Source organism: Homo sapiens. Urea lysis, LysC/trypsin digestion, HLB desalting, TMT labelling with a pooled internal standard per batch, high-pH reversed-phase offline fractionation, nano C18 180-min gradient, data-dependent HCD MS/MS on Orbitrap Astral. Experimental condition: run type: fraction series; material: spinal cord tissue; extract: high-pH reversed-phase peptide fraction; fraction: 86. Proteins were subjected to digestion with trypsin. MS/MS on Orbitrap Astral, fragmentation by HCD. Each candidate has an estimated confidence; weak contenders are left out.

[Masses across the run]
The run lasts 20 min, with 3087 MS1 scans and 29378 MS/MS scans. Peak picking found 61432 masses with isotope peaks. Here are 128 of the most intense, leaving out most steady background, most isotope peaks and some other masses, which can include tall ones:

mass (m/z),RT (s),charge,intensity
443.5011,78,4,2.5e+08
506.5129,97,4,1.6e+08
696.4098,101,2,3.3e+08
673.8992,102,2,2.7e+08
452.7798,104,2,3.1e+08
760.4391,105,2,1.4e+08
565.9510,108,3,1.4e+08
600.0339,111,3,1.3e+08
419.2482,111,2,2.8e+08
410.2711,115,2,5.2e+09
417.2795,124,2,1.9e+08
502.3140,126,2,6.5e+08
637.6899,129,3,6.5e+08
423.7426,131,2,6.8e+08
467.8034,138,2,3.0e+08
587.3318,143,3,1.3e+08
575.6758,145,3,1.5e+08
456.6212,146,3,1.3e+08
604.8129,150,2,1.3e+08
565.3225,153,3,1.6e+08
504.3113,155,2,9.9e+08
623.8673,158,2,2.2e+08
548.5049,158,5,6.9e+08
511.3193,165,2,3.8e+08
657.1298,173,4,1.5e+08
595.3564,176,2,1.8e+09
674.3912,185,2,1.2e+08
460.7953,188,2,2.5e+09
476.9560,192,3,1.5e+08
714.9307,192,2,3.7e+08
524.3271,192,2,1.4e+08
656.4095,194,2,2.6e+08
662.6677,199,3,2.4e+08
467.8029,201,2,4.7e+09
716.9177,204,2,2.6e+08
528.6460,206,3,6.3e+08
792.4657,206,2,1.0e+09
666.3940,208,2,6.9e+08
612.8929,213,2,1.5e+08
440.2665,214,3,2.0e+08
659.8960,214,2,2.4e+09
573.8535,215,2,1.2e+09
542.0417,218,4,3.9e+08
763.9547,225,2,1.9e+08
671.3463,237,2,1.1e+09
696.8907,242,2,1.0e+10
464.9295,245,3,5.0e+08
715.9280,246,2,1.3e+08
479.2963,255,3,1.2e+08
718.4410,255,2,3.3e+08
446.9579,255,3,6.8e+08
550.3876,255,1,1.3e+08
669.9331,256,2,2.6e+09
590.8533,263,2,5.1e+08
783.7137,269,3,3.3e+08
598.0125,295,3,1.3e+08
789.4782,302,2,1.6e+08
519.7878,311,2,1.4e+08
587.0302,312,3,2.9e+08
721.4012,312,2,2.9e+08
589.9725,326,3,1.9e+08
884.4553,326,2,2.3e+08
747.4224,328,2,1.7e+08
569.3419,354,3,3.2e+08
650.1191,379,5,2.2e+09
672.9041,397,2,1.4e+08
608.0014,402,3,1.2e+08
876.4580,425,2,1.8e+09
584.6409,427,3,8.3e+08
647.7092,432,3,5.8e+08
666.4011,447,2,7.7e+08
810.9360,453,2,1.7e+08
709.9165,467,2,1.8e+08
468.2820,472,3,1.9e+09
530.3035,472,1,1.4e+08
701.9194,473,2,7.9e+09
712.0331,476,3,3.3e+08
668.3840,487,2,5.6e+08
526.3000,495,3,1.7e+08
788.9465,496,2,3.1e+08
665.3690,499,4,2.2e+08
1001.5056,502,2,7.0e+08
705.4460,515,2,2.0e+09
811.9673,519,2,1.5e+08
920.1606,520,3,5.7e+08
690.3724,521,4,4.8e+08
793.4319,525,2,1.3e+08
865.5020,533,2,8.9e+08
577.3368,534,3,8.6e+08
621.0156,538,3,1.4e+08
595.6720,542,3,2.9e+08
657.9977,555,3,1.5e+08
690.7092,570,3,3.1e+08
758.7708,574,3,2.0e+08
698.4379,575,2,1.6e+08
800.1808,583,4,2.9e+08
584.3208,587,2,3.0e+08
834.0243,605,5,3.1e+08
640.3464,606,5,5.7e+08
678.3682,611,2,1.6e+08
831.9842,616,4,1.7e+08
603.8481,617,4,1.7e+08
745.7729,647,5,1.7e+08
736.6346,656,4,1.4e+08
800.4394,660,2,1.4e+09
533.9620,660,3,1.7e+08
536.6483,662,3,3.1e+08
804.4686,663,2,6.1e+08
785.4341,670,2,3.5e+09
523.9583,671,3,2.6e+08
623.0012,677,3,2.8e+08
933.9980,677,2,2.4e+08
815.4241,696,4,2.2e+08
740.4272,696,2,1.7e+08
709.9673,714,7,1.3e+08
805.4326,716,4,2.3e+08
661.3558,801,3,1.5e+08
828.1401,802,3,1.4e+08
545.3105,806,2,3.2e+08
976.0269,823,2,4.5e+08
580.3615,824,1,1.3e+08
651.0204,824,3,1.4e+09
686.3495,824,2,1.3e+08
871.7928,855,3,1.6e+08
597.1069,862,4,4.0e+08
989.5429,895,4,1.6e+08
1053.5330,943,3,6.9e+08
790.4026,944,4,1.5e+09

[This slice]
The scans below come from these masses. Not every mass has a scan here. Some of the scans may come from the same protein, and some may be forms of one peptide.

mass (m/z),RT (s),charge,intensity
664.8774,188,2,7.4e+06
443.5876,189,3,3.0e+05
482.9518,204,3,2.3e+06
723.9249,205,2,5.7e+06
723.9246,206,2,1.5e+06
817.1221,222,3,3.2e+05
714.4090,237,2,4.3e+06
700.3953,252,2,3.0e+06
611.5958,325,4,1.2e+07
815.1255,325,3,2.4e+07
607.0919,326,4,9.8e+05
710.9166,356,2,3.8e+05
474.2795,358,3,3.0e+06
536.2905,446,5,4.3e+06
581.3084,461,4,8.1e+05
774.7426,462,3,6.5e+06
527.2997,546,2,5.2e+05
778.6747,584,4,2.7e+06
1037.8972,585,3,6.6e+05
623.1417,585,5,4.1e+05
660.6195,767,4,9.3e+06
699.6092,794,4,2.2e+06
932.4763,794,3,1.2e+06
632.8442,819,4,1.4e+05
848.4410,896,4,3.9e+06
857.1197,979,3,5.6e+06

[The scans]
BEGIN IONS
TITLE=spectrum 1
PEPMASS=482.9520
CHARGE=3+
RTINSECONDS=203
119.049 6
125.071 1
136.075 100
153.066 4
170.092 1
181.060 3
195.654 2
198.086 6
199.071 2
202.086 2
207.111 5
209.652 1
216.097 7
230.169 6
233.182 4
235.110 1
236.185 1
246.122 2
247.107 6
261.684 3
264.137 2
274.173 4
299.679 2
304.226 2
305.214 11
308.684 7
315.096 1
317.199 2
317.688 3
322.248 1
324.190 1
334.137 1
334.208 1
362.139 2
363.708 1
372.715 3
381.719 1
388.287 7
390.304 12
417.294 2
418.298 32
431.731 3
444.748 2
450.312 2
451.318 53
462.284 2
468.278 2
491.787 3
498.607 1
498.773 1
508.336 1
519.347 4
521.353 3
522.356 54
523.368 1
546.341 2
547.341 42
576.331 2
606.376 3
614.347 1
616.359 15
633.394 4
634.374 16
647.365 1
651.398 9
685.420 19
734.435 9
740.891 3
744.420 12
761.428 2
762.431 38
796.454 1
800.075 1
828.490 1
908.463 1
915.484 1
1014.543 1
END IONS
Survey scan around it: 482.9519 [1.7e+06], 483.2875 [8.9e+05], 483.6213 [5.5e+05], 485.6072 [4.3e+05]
Sequences that fit:
1. [+304.2071]-LESQYAK[+304.2071] - very high
Assignments:
- 136.075: imm(Y)
- 198.086: internal SQ-H2O
- 216.097: internal SQ
- 261.684: y2²⁺
- 305.214: intact tag
- 390.304: a1
- 418.298: b1
- 451.318: y1
- 519.347: a2
- 522.356: y2
- 547.341: b2
- 606.376: a3
- 616.359: b3-H2O
- 634.374: b3
- 685.420: y3
- 734.435: a4
- 744.420: b4-H2O
- 762.431: b4
- 796.454: y4-NH3
- 908.463: b5-NH3

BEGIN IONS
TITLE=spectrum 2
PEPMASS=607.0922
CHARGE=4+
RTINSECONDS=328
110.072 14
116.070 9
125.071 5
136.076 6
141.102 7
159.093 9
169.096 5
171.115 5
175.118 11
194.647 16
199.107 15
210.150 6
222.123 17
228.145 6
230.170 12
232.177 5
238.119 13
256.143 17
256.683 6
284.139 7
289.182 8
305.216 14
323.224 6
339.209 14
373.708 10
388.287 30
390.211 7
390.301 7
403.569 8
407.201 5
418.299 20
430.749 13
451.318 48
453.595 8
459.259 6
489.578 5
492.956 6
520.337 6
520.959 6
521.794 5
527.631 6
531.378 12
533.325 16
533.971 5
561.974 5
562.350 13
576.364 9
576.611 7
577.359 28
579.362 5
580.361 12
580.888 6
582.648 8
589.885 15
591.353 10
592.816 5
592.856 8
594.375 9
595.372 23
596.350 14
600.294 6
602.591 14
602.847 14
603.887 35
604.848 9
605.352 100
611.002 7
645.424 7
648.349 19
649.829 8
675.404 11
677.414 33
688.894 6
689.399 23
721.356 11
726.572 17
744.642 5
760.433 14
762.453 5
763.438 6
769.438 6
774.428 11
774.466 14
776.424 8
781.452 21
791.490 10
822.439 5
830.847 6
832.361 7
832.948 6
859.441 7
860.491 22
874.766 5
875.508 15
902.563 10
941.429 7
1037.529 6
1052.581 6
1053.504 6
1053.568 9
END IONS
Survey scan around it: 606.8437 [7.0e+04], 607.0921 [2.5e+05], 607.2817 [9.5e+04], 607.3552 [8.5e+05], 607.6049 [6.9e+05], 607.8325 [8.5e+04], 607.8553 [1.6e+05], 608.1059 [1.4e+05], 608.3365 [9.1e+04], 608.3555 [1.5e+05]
Sequences that fit: no confident match

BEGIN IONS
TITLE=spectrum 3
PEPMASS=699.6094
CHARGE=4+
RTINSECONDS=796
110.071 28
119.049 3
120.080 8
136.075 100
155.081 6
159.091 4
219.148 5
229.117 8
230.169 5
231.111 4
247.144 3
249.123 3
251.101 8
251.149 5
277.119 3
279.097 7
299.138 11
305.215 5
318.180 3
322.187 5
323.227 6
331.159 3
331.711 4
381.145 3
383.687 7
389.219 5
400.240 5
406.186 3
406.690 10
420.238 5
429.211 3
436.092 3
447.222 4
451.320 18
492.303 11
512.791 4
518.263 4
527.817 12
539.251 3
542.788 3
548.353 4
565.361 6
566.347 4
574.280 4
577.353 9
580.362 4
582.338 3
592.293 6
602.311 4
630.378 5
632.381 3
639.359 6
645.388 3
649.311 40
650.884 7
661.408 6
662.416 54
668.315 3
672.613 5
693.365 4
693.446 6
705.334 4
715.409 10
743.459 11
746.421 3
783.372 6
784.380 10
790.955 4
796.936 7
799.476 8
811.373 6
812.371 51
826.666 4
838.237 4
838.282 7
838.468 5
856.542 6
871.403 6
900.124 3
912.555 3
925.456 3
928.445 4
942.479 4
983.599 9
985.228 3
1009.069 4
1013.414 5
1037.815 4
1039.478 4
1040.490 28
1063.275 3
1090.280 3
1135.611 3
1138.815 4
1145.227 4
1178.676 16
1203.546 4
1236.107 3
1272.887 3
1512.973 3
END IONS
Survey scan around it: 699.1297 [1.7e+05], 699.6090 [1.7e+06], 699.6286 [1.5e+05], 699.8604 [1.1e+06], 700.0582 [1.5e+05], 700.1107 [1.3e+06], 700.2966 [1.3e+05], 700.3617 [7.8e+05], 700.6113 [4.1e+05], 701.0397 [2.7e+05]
Sequences that fit:
1. [+304.2071]-DGDGYIDYYEFVAALHPNK[+304.2071] - very high
Assignments:
- 110.071: imm(H)
- 120.080: imm(F)
- 136.075: imm(Y)
- 219.148: internal FV-CO
- 229.117: internal ID
- 247.144: internal FV
- 249.123: internal EF-CO
- 251.101: internal DY-CO
- 251.149: internal LH
- 277.119: internal EF
- 279.097: internal DY
- 305.215: intact tag
- 318.180: internal FVA
- 322.187: internal ALH
- 331.711: y3²⁺
- 389.219: internal FVAA
- 400.240: y4²⁺
- 420.238: b1
- 447.222: internal EFVA
- 451.320: y1
- 492.303: y6²⁺
- 527.817: y7²⁺
- 539.251: internal YEFV
- 565.361: y2
- 574.280: b3-H2O
- 577.353: y8²⁺
- 592.293: b3
- 645.388: y3-NH3
- 649.311: b4
- 650.884: y9²⁺
- 662.416: y3
- 715.409: y10²⁺
- 784.380: a5
- 796.936: y11²⁺
- 799.476: y4
- 812.371: b5
- 912.555: y5
- 925.456: b6
- 983.599: y6
- 1040.490: b7
- 1203.546: b8

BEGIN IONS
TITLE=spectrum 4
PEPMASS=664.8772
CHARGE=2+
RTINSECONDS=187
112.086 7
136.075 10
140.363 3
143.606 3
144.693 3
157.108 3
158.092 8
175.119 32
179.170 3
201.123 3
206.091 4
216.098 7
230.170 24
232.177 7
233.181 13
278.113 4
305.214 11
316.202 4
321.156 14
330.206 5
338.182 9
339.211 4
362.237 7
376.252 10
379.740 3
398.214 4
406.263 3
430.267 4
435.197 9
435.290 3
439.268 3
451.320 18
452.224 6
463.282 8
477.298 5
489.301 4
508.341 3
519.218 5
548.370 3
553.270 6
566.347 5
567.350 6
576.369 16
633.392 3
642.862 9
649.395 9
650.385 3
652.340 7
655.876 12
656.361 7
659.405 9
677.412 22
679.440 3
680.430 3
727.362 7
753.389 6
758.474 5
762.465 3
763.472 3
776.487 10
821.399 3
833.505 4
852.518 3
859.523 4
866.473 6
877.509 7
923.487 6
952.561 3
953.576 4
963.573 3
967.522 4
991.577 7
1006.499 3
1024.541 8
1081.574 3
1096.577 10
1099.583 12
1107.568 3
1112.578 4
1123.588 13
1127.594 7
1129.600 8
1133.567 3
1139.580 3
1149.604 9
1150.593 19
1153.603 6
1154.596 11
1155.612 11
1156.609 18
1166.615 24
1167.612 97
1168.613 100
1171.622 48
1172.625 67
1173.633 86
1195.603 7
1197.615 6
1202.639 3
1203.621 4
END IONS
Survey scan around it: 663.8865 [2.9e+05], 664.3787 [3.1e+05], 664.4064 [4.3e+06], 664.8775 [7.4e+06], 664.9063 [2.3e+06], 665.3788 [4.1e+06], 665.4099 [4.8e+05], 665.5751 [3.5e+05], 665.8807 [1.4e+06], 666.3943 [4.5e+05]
Sequences that fit:
1. [+304.2071]-GTLTVTNYR - very high
Assignments:
- 112.086: imm(R-NH3)
- 136.075: imm(Y)
- 157.108: y1-H2O
- 158.092: y1-NH3
- 175.119: y1
- 305.214: intact tag
- 321.156: y2-NH3
- 338.182: y2
- 362.237: b1
- 435.197: y3-NH3
- 435.290: a2
- 452.224: y3
- 463.282: b2
- 548.370: a3
- 553.270: y4
- 576.369: b3
- 652.340: y5
- 655.876: precursor-H2O²⁺
- 656.361: precursor-NH3²⁺
- 659.405: b4-H2O
- 677.412: b4
- 753.389: y6
- 758.474: b5-H2O
- 776.487: b5
- 859.523: b6-H2O
- 866.473: y7
- 963.573: a7
- 967.522: y8
- 991.577: b7

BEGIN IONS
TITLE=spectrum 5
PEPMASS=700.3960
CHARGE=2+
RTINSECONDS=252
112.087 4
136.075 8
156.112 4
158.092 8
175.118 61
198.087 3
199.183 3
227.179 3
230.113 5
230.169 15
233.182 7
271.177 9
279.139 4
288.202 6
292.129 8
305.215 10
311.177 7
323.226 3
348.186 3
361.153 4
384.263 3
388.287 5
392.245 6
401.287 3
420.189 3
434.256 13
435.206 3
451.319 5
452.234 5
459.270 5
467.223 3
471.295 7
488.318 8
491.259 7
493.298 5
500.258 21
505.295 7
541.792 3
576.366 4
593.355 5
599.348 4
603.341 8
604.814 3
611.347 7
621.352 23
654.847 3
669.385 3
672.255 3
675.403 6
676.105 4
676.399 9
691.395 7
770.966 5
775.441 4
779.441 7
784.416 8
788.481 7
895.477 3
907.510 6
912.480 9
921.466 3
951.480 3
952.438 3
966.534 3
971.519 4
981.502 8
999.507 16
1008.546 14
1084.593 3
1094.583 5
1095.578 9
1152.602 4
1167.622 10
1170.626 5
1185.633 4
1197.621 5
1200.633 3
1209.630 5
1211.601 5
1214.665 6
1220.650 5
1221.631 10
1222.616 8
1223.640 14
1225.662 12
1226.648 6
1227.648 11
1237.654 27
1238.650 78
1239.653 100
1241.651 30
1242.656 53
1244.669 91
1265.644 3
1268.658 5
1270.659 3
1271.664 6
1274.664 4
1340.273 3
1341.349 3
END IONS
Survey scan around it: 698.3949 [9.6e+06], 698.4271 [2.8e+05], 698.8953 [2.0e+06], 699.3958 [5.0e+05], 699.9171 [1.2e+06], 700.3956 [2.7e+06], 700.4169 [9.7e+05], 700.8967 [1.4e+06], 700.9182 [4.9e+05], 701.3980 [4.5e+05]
Sequences that fit:
1. [+304.2071]-STQYQSLLR - very high
Assignments:
- 112.087: imm(R-NH3)
- 136.075: imm(Y)
- 158.092: y1-NH3
- 175.118: y1
- 271.177: y2-NH3
- 288.202: y2
- 305.215: intact tag
- 384.263: y3-NH3
- 392.245: b1
- 401.287: y3
- 420.189: internal QYQ
- 471.295: y4-NH3
- 488.318: y4
- 493.298: b2
- 593.355: a3
- 599.348: y5-NH3
- 603.341: b3-H2O
- 621.352: b3
- 691.395: precursor-H2O²⁺
- 779.441: y6
- 784.416: b4
- 907.510: y7
- 912.480: b5
- 981.502: b6-H2O
- 999.507: b6
- 1008.546: y8
- 1094.583: b7-H2O
- 1095.578: b7-NH3
- 1225.662: b8

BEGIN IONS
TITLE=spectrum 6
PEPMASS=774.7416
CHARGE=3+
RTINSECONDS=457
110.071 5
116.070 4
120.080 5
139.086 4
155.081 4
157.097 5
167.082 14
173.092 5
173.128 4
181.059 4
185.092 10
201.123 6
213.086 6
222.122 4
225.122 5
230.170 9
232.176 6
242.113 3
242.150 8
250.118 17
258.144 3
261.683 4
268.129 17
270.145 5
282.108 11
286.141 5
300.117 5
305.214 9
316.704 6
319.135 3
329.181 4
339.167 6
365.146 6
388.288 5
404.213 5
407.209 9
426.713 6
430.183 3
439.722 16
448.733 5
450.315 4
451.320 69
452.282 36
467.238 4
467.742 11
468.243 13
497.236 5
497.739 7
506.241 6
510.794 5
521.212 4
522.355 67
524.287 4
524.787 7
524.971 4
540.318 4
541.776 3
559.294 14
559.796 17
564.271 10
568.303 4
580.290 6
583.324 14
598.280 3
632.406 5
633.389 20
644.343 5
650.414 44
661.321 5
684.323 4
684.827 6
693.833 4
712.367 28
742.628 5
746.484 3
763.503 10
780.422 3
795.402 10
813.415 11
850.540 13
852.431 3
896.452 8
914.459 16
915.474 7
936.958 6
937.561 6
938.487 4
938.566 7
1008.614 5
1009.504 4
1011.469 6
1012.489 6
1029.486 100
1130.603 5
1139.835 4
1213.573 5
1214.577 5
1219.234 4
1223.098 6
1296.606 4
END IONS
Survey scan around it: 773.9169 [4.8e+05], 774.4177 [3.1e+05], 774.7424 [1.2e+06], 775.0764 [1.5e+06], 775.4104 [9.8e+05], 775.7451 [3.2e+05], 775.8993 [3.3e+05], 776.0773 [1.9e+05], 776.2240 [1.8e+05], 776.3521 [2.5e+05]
Sequences that fit:
1. [+304.2071]-FMETTDPSTASSLQAK[+304.2071] - very high
Assignments:
- 120.080: imm(F)
- 155.081: internal TA-H2O
- 157.097: internal PS-CO
- 167.082: internal PS-H2O
- 173.092: internal TA
- 173.128: internal SL-CO
- 185.092: internal PS
- 201.123: internal SL
- 213.086: internal DP
- 242.150: internal LQ
- 261.683: y2²⁺
- 268.129: internal PST-H2O
- 282.108: internal DPS-H2O
- 286.141: internal PST
- 300.117: internal DPS
- 305.214: intact tag
- 329.181: internal SLQ
- 451.320: y1
- 452.282: b1
- 522.355: y2
- 583.324: b2
- 632.406: y3-H2O
- 633.389: y3-NH3
- 650.414: y3
- 712.367: b3
- 746.484: y4-NH3
- 763.503: y4
- 795.402: b4-H2O
- 813.415: b4
- 850.540: y5
- 896.452: b5-H2O
- 914.459: b5
- 937.561: y6
- 938.566: y6 iso1
- 1008.614: y7
- 1011.469: b6-H2O
- 1029.486: b6
- 1213.573: b8
- 1214.577: b8 iso1
- 1296.606: b9-H2O

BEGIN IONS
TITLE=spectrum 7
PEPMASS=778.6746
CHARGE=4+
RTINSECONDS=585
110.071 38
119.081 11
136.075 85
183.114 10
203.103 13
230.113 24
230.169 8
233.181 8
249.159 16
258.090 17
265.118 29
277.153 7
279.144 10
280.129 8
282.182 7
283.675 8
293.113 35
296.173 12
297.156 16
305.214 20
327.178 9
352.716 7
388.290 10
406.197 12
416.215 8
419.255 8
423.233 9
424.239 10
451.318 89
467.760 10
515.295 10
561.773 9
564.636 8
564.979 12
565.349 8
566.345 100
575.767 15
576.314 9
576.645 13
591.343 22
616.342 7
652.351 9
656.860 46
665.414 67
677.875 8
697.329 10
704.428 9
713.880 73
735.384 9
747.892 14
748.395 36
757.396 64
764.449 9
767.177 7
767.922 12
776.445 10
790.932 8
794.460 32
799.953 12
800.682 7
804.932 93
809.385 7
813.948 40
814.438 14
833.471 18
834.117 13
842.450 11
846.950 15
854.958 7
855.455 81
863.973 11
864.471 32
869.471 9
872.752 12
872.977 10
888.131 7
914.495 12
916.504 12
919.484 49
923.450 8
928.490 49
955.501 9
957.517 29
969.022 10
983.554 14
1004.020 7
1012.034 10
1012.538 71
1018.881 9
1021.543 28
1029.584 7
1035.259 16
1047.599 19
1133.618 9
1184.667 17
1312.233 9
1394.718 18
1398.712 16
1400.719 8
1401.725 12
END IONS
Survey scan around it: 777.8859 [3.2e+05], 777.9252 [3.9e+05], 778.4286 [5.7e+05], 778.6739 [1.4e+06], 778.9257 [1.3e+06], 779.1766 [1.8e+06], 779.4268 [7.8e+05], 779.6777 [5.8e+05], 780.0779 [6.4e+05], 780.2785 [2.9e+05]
Sequences that fit:
1. [+304.2071]-NTALETLHQNSITQVSIYEVDK[+304.2071] - very high
Assignments:
- 110.071: imm(H)
- 136.075: imm(Y)
- 230.113: internal TQ
- 249.159: internal IY-CO
- 265.118: internal YE-CO
- 277.153: internal IY
- 283.675: y2²⁺
- 293.113: internal YE
- 305.214: intact tag
- 406.197: internal IYE
- 416.215: internal NSIT
- 419.255: b1
- 451.318: y1
- 566.345: y2
- 591.343: b3
- 656.860: b9²⁺
- 665.414: y3
- 704.428: b4
- 713.880: b10²⁺
- 748.395: b11-H2O²⁺
- 757.396: b11²⁺
- 776.445: y4-H2O
- 790.932: y11-H2O²⁺
- 794.460: y4
- 799.953: y11²⁺
- 804.932: b12-H2O²⁺
- 813.948: b12²⁺
- 833.471: b5
- 855.455: b13-H2O²⁺
- 864.471: b13²⁺
- 916.504: b6-H2O
- 919.484: b14-H2O²⁺
- 928.490: b14²⁺
- 955.501: y14-H2O²⁺
- 957.517: y5
- 969.022: b15-H2O²⁺
- 1012.538: b16-H2O²⁺
- 1021.543: b16²⁺
- 1029.584: b7-H2O
- 1047.599: b7
- 1184.667: b8

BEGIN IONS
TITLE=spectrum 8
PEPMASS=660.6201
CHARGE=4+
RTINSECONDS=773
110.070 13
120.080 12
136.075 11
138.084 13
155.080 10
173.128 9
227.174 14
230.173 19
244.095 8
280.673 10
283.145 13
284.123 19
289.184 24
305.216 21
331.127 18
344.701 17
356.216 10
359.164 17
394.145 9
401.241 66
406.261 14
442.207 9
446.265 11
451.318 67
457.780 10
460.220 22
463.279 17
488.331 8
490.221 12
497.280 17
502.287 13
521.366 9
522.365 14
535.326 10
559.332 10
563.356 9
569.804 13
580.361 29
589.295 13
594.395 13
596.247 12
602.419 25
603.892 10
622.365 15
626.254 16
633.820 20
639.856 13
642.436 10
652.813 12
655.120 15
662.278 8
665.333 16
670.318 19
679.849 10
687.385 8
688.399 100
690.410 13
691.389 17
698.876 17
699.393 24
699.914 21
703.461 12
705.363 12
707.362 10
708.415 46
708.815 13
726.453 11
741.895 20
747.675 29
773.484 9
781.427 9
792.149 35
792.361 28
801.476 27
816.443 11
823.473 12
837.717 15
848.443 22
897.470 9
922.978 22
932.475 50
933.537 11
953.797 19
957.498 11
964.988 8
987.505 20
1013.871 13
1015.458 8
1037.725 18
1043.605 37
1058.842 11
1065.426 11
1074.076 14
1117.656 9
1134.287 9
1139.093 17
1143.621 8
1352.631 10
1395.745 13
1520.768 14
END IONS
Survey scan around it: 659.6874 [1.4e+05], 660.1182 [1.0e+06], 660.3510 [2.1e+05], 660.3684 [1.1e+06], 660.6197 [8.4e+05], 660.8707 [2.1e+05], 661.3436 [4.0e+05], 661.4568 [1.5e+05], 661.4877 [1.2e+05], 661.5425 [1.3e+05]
Sequences that fit:
1. [+304.2071]-TGPQLLELSPGEGFSIQEK[+304.2071] at M+1 - very high
Assignments:
- 120.080: imm(F)
- 244.095: internal GEG
- 284.123: internal PGE
- 305.216: intact tag
- 356.216: internal LLE
- 406.261: b1
- 446.265: y5-NH3²⁺
- 451.318: y1
- 463.279: b2
- 580.361: y2
- 688.399: b4
- 690.410: y3-H2O
- 691.389: y3-NH3
- 708.415: y3
- 741.895: y11²⁺
- 773.484: a5
- 801.476: b5
- 1043.605: b7
- 1395.745: y10

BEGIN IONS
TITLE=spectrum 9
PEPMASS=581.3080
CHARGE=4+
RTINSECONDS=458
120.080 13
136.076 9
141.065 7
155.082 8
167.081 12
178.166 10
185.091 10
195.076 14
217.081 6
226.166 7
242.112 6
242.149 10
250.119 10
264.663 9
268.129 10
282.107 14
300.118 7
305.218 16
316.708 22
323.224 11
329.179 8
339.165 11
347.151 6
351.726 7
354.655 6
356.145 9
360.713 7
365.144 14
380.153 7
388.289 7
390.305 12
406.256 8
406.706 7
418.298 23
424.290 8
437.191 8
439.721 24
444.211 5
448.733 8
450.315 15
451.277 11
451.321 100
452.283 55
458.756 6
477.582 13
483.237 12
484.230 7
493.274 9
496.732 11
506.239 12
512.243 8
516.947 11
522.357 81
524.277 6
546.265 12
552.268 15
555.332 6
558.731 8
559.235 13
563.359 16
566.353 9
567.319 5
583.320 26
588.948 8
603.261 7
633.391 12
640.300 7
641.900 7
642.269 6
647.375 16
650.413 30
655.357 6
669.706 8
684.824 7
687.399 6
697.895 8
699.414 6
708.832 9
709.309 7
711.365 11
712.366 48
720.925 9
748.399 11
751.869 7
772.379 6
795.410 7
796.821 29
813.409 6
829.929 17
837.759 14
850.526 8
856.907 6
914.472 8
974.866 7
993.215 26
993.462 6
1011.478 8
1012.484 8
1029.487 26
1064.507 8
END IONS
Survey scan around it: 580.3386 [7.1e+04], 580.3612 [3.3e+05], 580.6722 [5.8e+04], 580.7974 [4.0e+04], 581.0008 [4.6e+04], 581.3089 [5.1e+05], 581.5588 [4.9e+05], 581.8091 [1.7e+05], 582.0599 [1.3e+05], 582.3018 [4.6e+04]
The same neutral mass as scan 6, in a different charge state and at about the same time. Shared peaks include that scan's b3, b4, b5, b6, y1, y2, y3 and y5.
Sequences that fit:
1. [+304.2071]-FMETTDPSTASSLQAK[+304.2071] - very high
Assignments:
- 120.080: imm(F)
- 226.166: y1²⁺
- 282.107: internal DPS-H2O
- 300.118: internal DPS
- 329.179: internal SLQ
- 424.290: a1
- 444.211: internal PSTAS
- 451.321: y1
- 452.283: b1
- 522.357: y2
- 555.332: y8²⁺
- 583.320: b2
- 633.391: y3-NH3
- 647.375: y10²⁺
- 650.413: y3
- 712.366: b3
- 795.410: b4-H2O
- 813.409: b4
- 850.526: y5
- 914.472: b5
- 1011.478: b6-H2O
- 1012.484: b6-H2O iso1
- 1029.487: b6

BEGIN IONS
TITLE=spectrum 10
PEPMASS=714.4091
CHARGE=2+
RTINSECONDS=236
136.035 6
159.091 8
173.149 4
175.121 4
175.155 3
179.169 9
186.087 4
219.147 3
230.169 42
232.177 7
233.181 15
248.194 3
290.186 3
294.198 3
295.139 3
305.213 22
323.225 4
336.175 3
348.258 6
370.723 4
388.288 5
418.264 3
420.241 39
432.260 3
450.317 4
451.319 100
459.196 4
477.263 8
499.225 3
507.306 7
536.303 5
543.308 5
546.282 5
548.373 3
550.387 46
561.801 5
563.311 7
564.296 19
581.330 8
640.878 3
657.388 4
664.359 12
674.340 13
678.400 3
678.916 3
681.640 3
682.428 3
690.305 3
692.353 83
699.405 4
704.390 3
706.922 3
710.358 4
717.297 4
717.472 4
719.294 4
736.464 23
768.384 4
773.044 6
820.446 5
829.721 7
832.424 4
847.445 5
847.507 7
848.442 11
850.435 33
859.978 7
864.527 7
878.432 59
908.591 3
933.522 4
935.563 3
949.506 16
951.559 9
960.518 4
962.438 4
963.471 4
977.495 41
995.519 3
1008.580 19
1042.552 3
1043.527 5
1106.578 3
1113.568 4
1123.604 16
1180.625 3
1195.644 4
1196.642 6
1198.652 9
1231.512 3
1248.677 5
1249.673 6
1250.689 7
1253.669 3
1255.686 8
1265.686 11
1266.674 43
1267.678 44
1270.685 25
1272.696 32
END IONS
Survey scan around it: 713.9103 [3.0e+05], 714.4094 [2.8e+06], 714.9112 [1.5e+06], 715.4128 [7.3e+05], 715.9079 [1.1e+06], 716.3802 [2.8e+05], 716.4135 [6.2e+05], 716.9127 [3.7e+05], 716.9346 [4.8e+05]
Sequences that fit:
1. [+304.2071]-N[+0.9840]GSQWVK[+304.2071] - very high
Assignments:
- 159.091: imm(W)
- 305.213: intact tag
- 420.241: b1
- 451.319: y1
- 459.196: internal GSQW
- 477.263: b2
- 536.303: a3
- 546.282: b3-H2O
- 550.387: y2
- 564.296: b3
- 664.359: a4
- 674.340: b4-H2O
- 692.353: b4
- 736.464: y3
- 847.507: y4-NH3
- 850.435: a5
- 864.527: y4
- 878.432: b5
- 949.506: a6
- 951.559: y5
- 977.495: b6
- 1008.580: y6

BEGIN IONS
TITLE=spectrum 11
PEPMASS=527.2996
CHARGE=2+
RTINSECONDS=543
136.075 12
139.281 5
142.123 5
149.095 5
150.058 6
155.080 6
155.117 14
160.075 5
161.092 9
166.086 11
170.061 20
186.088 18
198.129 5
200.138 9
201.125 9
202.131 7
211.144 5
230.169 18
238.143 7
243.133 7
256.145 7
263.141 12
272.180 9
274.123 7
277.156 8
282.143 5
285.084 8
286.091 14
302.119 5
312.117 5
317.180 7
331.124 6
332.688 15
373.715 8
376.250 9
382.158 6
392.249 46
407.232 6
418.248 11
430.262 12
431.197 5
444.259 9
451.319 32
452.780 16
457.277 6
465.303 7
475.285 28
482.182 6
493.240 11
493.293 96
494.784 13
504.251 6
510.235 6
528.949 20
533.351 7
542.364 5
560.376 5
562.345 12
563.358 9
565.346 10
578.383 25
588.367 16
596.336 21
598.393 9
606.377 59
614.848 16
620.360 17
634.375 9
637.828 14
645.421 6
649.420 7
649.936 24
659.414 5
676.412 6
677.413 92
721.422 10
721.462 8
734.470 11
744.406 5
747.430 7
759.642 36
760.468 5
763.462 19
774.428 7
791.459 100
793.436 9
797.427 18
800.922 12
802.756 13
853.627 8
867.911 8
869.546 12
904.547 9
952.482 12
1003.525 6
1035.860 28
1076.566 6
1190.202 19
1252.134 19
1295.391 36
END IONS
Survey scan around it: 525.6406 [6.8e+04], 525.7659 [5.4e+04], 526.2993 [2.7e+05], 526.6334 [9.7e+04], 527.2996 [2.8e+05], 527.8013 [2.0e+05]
Sequences that fit:
1. [+304.2071]-STIANLM - very high
Assignments:
- 150.058: y1
- 263.141: y2
- 392.249: b1
- 431.197: y4-NH3
- 465.303: a2
- 475.285: b2-H2O
- 493.293: b2
- 578.383: a3
- 588.367: b3-H2O
- 606.377: b3
- 649.420: a4
- 659.414: b4-H2O
- 677.413: b4
- 763.462: a5
- 774.428: b5-NH3
- 791.459: b5
- 904.547: b6

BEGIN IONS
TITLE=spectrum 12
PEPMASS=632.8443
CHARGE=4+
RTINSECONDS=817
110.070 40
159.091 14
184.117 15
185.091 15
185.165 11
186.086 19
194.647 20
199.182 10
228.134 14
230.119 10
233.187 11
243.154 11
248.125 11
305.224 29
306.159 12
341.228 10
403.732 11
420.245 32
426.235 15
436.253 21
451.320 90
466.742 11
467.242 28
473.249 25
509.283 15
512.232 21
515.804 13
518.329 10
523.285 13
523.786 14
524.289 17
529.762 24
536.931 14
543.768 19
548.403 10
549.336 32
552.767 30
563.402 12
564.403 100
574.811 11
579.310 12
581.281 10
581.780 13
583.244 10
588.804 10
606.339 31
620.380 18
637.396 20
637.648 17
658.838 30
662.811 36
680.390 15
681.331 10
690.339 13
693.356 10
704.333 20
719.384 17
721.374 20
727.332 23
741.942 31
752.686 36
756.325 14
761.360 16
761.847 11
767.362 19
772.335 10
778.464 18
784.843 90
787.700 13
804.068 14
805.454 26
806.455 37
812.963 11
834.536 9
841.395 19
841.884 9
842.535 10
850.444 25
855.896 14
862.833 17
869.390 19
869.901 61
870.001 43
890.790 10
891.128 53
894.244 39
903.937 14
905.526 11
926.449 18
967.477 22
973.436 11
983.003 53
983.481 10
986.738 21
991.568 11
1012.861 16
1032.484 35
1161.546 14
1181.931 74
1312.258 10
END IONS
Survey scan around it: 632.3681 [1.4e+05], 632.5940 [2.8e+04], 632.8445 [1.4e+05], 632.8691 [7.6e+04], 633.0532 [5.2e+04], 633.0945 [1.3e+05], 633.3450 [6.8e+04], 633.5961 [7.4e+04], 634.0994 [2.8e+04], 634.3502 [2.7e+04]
Sequences that fit:
1. [+304.2071]-DMTDISHGYEDLGLLLK[+304.2071] - very high
Assignments:
- 110.070: imm(H)
- 420.245: b1
- 451.320: y1
- 523.285: a2
- 543.768: b7-H2O²⁺
- 552.767: b7²⁺
- 564.403: y2
- 581.281: b8²⁺
- 581.780: b8²⁺ iso1
- 662.811: b9²⁺
- 727.332: b10²⁺
- 767.362: b4
- 784.843: b11²⁺
- 841.395: b12²⁺
- 869.901: b13²⁺
- 926.449: b14²⁺
- 967.477: b6
- 1161.546: b8

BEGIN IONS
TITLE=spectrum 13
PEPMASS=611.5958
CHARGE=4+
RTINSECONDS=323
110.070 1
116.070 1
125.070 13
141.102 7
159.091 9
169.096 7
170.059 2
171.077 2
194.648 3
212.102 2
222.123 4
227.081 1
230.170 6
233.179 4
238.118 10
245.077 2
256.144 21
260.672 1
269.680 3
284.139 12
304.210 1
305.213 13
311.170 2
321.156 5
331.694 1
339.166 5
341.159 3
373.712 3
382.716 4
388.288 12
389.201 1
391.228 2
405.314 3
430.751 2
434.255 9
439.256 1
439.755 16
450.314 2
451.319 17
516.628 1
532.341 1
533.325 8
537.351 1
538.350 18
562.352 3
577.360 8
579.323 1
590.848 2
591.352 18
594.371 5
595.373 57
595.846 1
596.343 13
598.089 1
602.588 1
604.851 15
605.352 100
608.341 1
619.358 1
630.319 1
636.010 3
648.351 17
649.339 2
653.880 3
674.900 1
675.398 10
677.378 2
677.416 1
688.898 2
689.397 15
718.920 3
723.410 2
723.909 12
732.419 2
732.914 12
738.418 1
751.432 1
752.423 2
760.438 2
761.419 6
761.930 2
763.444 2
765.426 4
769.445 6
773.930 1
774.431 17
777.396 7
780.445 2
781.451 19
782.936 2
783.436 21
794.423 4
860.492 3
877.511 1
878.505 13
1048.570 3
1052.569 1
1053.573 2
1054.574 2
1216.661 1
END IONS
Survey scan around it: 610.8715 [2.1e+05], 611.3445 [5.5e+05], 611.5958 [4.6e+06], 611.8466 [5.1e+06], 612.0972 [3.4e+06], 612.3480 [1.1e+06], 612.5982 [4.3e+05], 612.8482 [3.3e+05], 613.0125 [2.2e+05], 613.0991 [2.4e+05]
Sequences that fit:
1. [+304.2071]-EVDEK[+304.2071]PASTPWGSK[+304.2071] - very high
Assignments:
- 141.102: internal PA-CO
- 159.091: imm(W)
- 169.096: internal PA
- 245.077: internal DE
- 256.144: internal PW-CO
- 260.672: y2-H2O²⁺
- 269.680: y2²⁺
- 284.139: internal PW
- 305.213: intact tag
- 341.159: internal PWG
- 382.716: y4-NH3²⁺
- 391.228: y4²⁺
- 430.751: y5-H2O²⁺
- 434.255: b1
- 439.755: y5²⁺
- 451.319: y1
- 533.325: b2
- 538.350: y2
- 562.352: internal EK[+304.2071]
- 577.360: y3-H2O
- 595.373: y3
- 596.343: b5-H2O²⁺
- 605.352: b5²⁺
- 648.351: b3
- 653.880: b6²⁺
- 677.378: internal DEK[+304.2071]
- 689.397: b7²⁺
- 723.909: b8-H2O²⁺
- 732.914: b8²⁺
- 763.444: y4-H2O
- 774.431: b9-H2O²⁺
- 777.396: b4
- 781.451: y4
- 783.436: b9²⁺
- 860.492: y5-H2O
- 878.505: y5
- 1048.570: y7-H2O
- 1216.661: y9-H2O

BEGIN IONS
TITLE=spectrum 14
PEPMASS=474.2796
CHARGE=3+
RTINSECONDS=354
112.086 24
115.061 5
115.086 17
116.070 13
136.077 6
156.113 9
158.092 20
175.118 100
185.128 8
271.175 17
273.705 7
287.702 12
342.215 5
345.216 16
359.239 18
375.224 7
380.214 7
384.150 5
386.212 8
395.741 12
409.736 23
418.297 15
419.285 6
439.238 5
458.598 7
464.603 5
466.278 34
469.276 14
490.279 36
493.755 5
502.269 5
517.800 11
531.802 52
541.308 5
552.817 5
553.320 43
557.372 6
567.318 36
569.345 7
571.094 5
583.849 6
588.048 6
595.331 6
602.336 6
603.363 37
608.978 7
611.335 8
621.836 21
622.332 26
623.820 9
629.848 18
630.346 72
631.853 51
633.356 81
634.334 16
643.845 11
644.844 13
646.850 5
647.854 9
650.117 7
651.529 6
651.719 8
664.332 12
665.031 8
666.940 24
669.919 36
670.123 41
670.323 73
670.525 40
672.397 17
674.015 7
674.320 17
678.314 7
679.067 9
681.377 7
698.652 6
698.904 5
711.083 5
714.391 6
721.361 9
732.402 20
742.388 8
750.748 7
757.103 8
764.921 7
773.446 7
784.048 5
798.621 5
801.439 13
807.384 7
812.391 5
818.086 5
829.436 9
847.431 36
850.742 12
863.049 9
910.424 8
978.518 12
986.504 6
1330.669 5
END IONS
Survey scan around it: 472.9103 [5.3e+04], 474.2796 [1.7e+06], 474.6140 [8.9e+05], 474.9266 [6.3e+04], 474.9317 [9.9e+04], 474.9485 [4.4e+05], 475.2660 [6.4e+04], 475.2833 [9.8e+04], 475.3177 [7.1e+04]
Sequences that fit:
1. [+304.2071]-LRDEIMALR - very high
Assignments:
- 112.086: imm(R-NH3)
- 158.092: y1-NH3
- 175.118: y1
- 271.175: y2-NH3
- 287.702: b2²⁺
- 342.215: y3-NH3
- 345.216: b3²⁺
- 359.239: y3
- 409.736: b4²⁺
- 418.297: b1
- 466.278: b5²⁺
- 490.279: y4
- 493.755: y8-NH3²⁺
- 502.269: y8²⁺
- 531.802: b6²⁺
- 557.372: b2-NH3
- 567.318: b7²⁺
- 603.363: y5
- 672.397: b3-NH3
- 714.391: y6-H2O
- 732.402: y6
- 801.439: b4-NH3
- 847.431: y7
- 986.504: y8-NH3

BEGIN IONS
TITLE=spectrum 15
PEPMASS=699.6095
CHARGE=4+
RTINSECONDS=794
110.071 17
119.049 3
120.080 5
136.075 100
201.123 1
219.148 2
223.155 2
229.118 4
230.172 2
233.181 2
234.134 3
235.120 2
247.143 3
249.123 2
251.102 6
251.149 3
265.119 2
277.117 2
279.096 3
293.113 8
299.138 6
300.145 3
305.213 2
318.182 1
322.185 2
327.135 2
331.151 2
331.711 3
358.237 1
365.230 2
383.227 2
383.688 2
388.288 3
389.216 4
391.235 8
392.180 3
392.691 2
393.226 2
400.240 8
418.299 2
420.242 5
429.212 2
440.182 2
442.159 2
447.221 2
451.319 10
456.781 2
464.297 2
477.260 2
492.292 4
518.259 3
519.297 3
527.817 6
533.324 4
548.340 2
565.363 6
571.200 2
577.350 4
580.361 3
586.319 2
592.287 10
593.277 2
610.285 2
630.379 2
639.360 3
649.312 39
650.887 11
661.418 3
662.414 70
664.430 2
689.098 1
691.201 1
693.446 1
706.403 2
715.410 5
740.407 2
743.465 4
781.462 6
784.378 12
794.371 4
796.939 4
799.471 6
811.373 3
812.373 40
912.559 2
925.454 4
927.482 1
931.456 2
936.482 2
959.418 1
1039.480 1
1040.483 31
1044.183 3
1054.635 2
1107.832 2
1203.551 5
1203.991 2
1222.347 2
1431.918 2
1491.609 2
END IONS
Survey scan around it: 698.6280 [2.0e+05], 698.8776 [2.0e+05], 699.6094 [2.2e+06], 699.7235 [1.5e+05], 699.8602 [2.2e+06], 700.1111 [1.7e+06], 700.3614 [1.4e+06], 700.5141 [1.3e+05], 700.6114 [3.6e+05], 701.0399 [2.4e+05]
Same precursor as scan 3 and at about the same time. Shared peaks include scan 3's y4²⁺, y5, y6²⁺, y7²⁺, y8²⁺, y9²⁺, y10²⁺ and y11²⁺.
Sequences that fit:
1. [+304.2071]-DGDGYIDYYEFVAALHPNK[+304.2071] - very high
Assignments:
- 110.071: imm(H)
- 120.080: imm(F)
- 136.075: imm(Y)
- 201.123: internal ID-CO
- 219.148: internal FV-CO
- 223.155: internal LH-CO
- 229.118: internal ID
- 235.120: internal HP
- 247.143: internal FV
- 249.123: internal EF-CO
- 251.102: internal DY-CO
- 251.149: internal LH
- 265.119: internal YE-CO
- 277.117: internal EF
- 279.096: internal DY
- 293.113: internal YE
- 299.138: internal YY-CO
- 305.213: intact tag
- 318.182: internal FVA
- 322.185: internal ALH
- 327.135: internal YY
- 331.711: y3²⁺
- 389.216: internal FVAA
- 392.180: internal YID
- 393.226: internal AALH
- 400.240: y4²⁺
- 420.242: b1
- 440.182: internal YEF
- 442.159: internal DYY
- 447.221: internal EFVA
- 451.319: y1
- 456.781: y5²⁺
- 477.260: b2
- 492.292: y6²⁺
- 519.297: y7-NH3²⁺
- 527.817: y7²⁺
- 548.340: y2-NH3
- 565.363: y2
- 571.200: internal DYYE
- 577.350: y8²⁺
- 592.287: b3
- 649.312: b4
- 650.887: y9²⁺
- 662.414: y3
- 706.403: y10-H2O²⁺
- 715.410: y10²⁺
- 781.462: y4-H2O
- 784.378: a5
- 794.371: b5-H2O
- 796.939: y11²⁺
- 799.471: y4
- 812.373: b5
- 912.559: y5
- 925.454: b6
- 927.482: y13-NH3²⁺
- 1040.483: b7
- 1054.635: y7
- 1203.551: b8

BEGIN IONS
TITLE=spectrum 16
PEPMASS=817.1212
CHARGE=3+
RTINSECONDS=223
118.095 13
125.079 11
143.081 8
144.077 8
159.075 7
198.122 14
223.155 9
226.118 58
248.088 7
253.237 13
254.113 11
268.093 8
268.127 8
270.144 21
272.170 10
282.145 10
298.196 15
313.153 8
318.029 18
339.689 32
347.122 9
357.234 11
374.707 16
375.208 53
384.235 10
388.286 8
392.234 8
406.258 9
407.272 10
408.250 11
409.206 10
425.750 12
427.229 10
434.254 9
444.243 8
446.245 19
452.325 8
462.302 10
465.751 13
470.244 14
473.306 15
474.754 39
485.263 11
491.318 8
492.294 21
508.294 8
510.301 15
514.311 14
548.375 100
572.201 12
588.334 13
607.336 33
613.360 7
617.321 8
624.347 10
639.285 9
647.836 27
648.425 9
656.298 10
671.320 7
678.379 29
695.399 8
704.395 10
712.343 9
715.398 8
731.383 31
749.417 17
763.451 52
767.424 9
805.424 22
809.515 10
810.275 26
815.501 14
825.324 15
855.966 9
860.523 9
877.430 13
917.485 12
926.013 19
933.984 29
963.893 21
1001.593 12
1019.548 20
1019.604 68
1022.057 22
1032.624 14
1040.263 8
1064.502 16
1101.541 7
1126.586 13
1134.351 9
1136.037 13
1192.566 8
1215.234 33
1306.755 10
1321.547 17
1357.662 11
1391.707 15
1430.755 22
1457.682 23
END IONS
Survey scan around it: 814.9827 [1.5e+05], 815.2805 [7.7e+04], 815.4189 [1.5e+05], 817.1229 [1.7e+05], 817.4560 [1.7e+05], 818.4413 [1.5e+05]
Sequences that fit:
1. [+304.2071]-SSQAAQAASPQVPATTTPK[+304.2071] - low
Assignments:
- 510.301: y7²⁺
- 548.375: y2
- 607.336: b3
- 678.379: b4
- 749.417: b5
- 1001.593: y7-H2O
- 1019.548: b8
- 1019.604: y7
- 1430.755: b12

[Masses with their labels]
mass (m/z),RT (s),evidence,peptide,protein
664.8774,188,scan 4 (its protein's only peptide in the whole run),[+304.2071]-GTLTVTNYR,MTMR2 (rests on one peptide)
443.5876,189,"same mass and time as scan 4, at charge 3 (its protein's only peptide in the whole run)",[+304.2071]-GTLTVTNYR,MTMR2 (rests on one peptide)
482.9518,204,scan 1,[+304.2071]-LESQYAK[+304.2071],DST
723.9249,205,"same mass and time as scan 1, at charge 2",[+304.2071]-LESQYAK[+304.2071],DST
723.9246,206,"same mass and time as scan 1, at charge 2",[+304.2071]-LESQYAK[+304.2071],DST
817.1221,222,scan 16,[+304.2071]-SSQAAQAASPQVPATTTPK[+304.2071] (uncertain),"DST, if the peptide is right"
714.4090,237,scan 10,[+304.2071]-N[+0.9840]GSQWVK[+304.2071],ARPC1A
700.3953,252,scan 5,[+304.2071]-STQYQSLLR,DST
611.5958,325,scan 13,[+304.2071]-EVDEK[+304.2071]PASTPWGSK[+304.2071],ARPC1A
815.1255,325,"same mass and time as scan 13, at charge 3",[+304.2071]-EVDEK[+304.2071]PASTPWGSK[+304.2071],ARPC1A
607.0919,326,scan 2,unknown,-
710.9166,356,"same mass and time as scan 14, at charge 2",[+304.2071]-LRDEIMALR,DST
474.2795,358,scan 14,[+304.2071]-LRDEIMALR,DST
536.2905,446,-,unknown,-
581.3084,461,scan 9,[+304.2071]-FMETTDPSTASSLQAK[+304.2071],DST
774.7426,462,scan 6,[+304.2071]-FMETTDPSTASSLQAK[+304.2071],DST
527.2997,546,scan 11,[+304.2071]-STIANLM,DST
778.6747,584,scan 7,[+304.2071]-NTALETLHQNSITQVSIYEVDK[+304.2071],ARPC1A
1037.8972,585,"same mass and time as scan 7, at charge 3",[+304.2071]-NTALETLHQNSITQVSIYEVDK[+304.2071],ARPC1A
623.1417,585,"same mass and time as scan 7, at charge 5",[+304.2071]-NTALETLHQNSITQVSIYEVDK[+304.2071],ARPC1A
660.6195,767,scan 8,[+304.2071]-TGPQLLELSPGEGFSIQEK[+304.2071] at M+1,DST
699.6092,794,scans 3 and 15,[+304.2071]-DGDGYIDYYEFVAALHPNK[+304.2071],DST (or a close relative)
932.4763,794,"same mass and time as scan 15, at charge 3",[+304.2071]-DGDGYIDYYEFVAALHPNK[+304.2071],DST (or a close relative)
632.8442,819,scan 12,[+304.2071]-DMTDISHGYEDLGLLLK[+304.2071],DST
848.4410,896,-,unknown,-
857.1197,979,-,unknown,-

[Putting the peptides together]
- Scans 1, 3, 5, 6, 8, 9, 11, 12, 14 and 15: 8 peptides of Dystonin (DST, Q03001). These scans cover residues 469-477, 680-686, 862-868, 4224-4239, 4486-4502, 4738-4746, 6000-6018 and 7248-7266 of its 7570 residues. 1 of the peptides could also come from a close relative. Scan 16 may belong here too.
- Scans 7, 10 and 13: 3 peptides of Actin-related protein 2/3 complex subunit 1A (ARPC1A, Q92747). These scans cover residues 38-44, 175-188 and 316-337 of its 370 residues.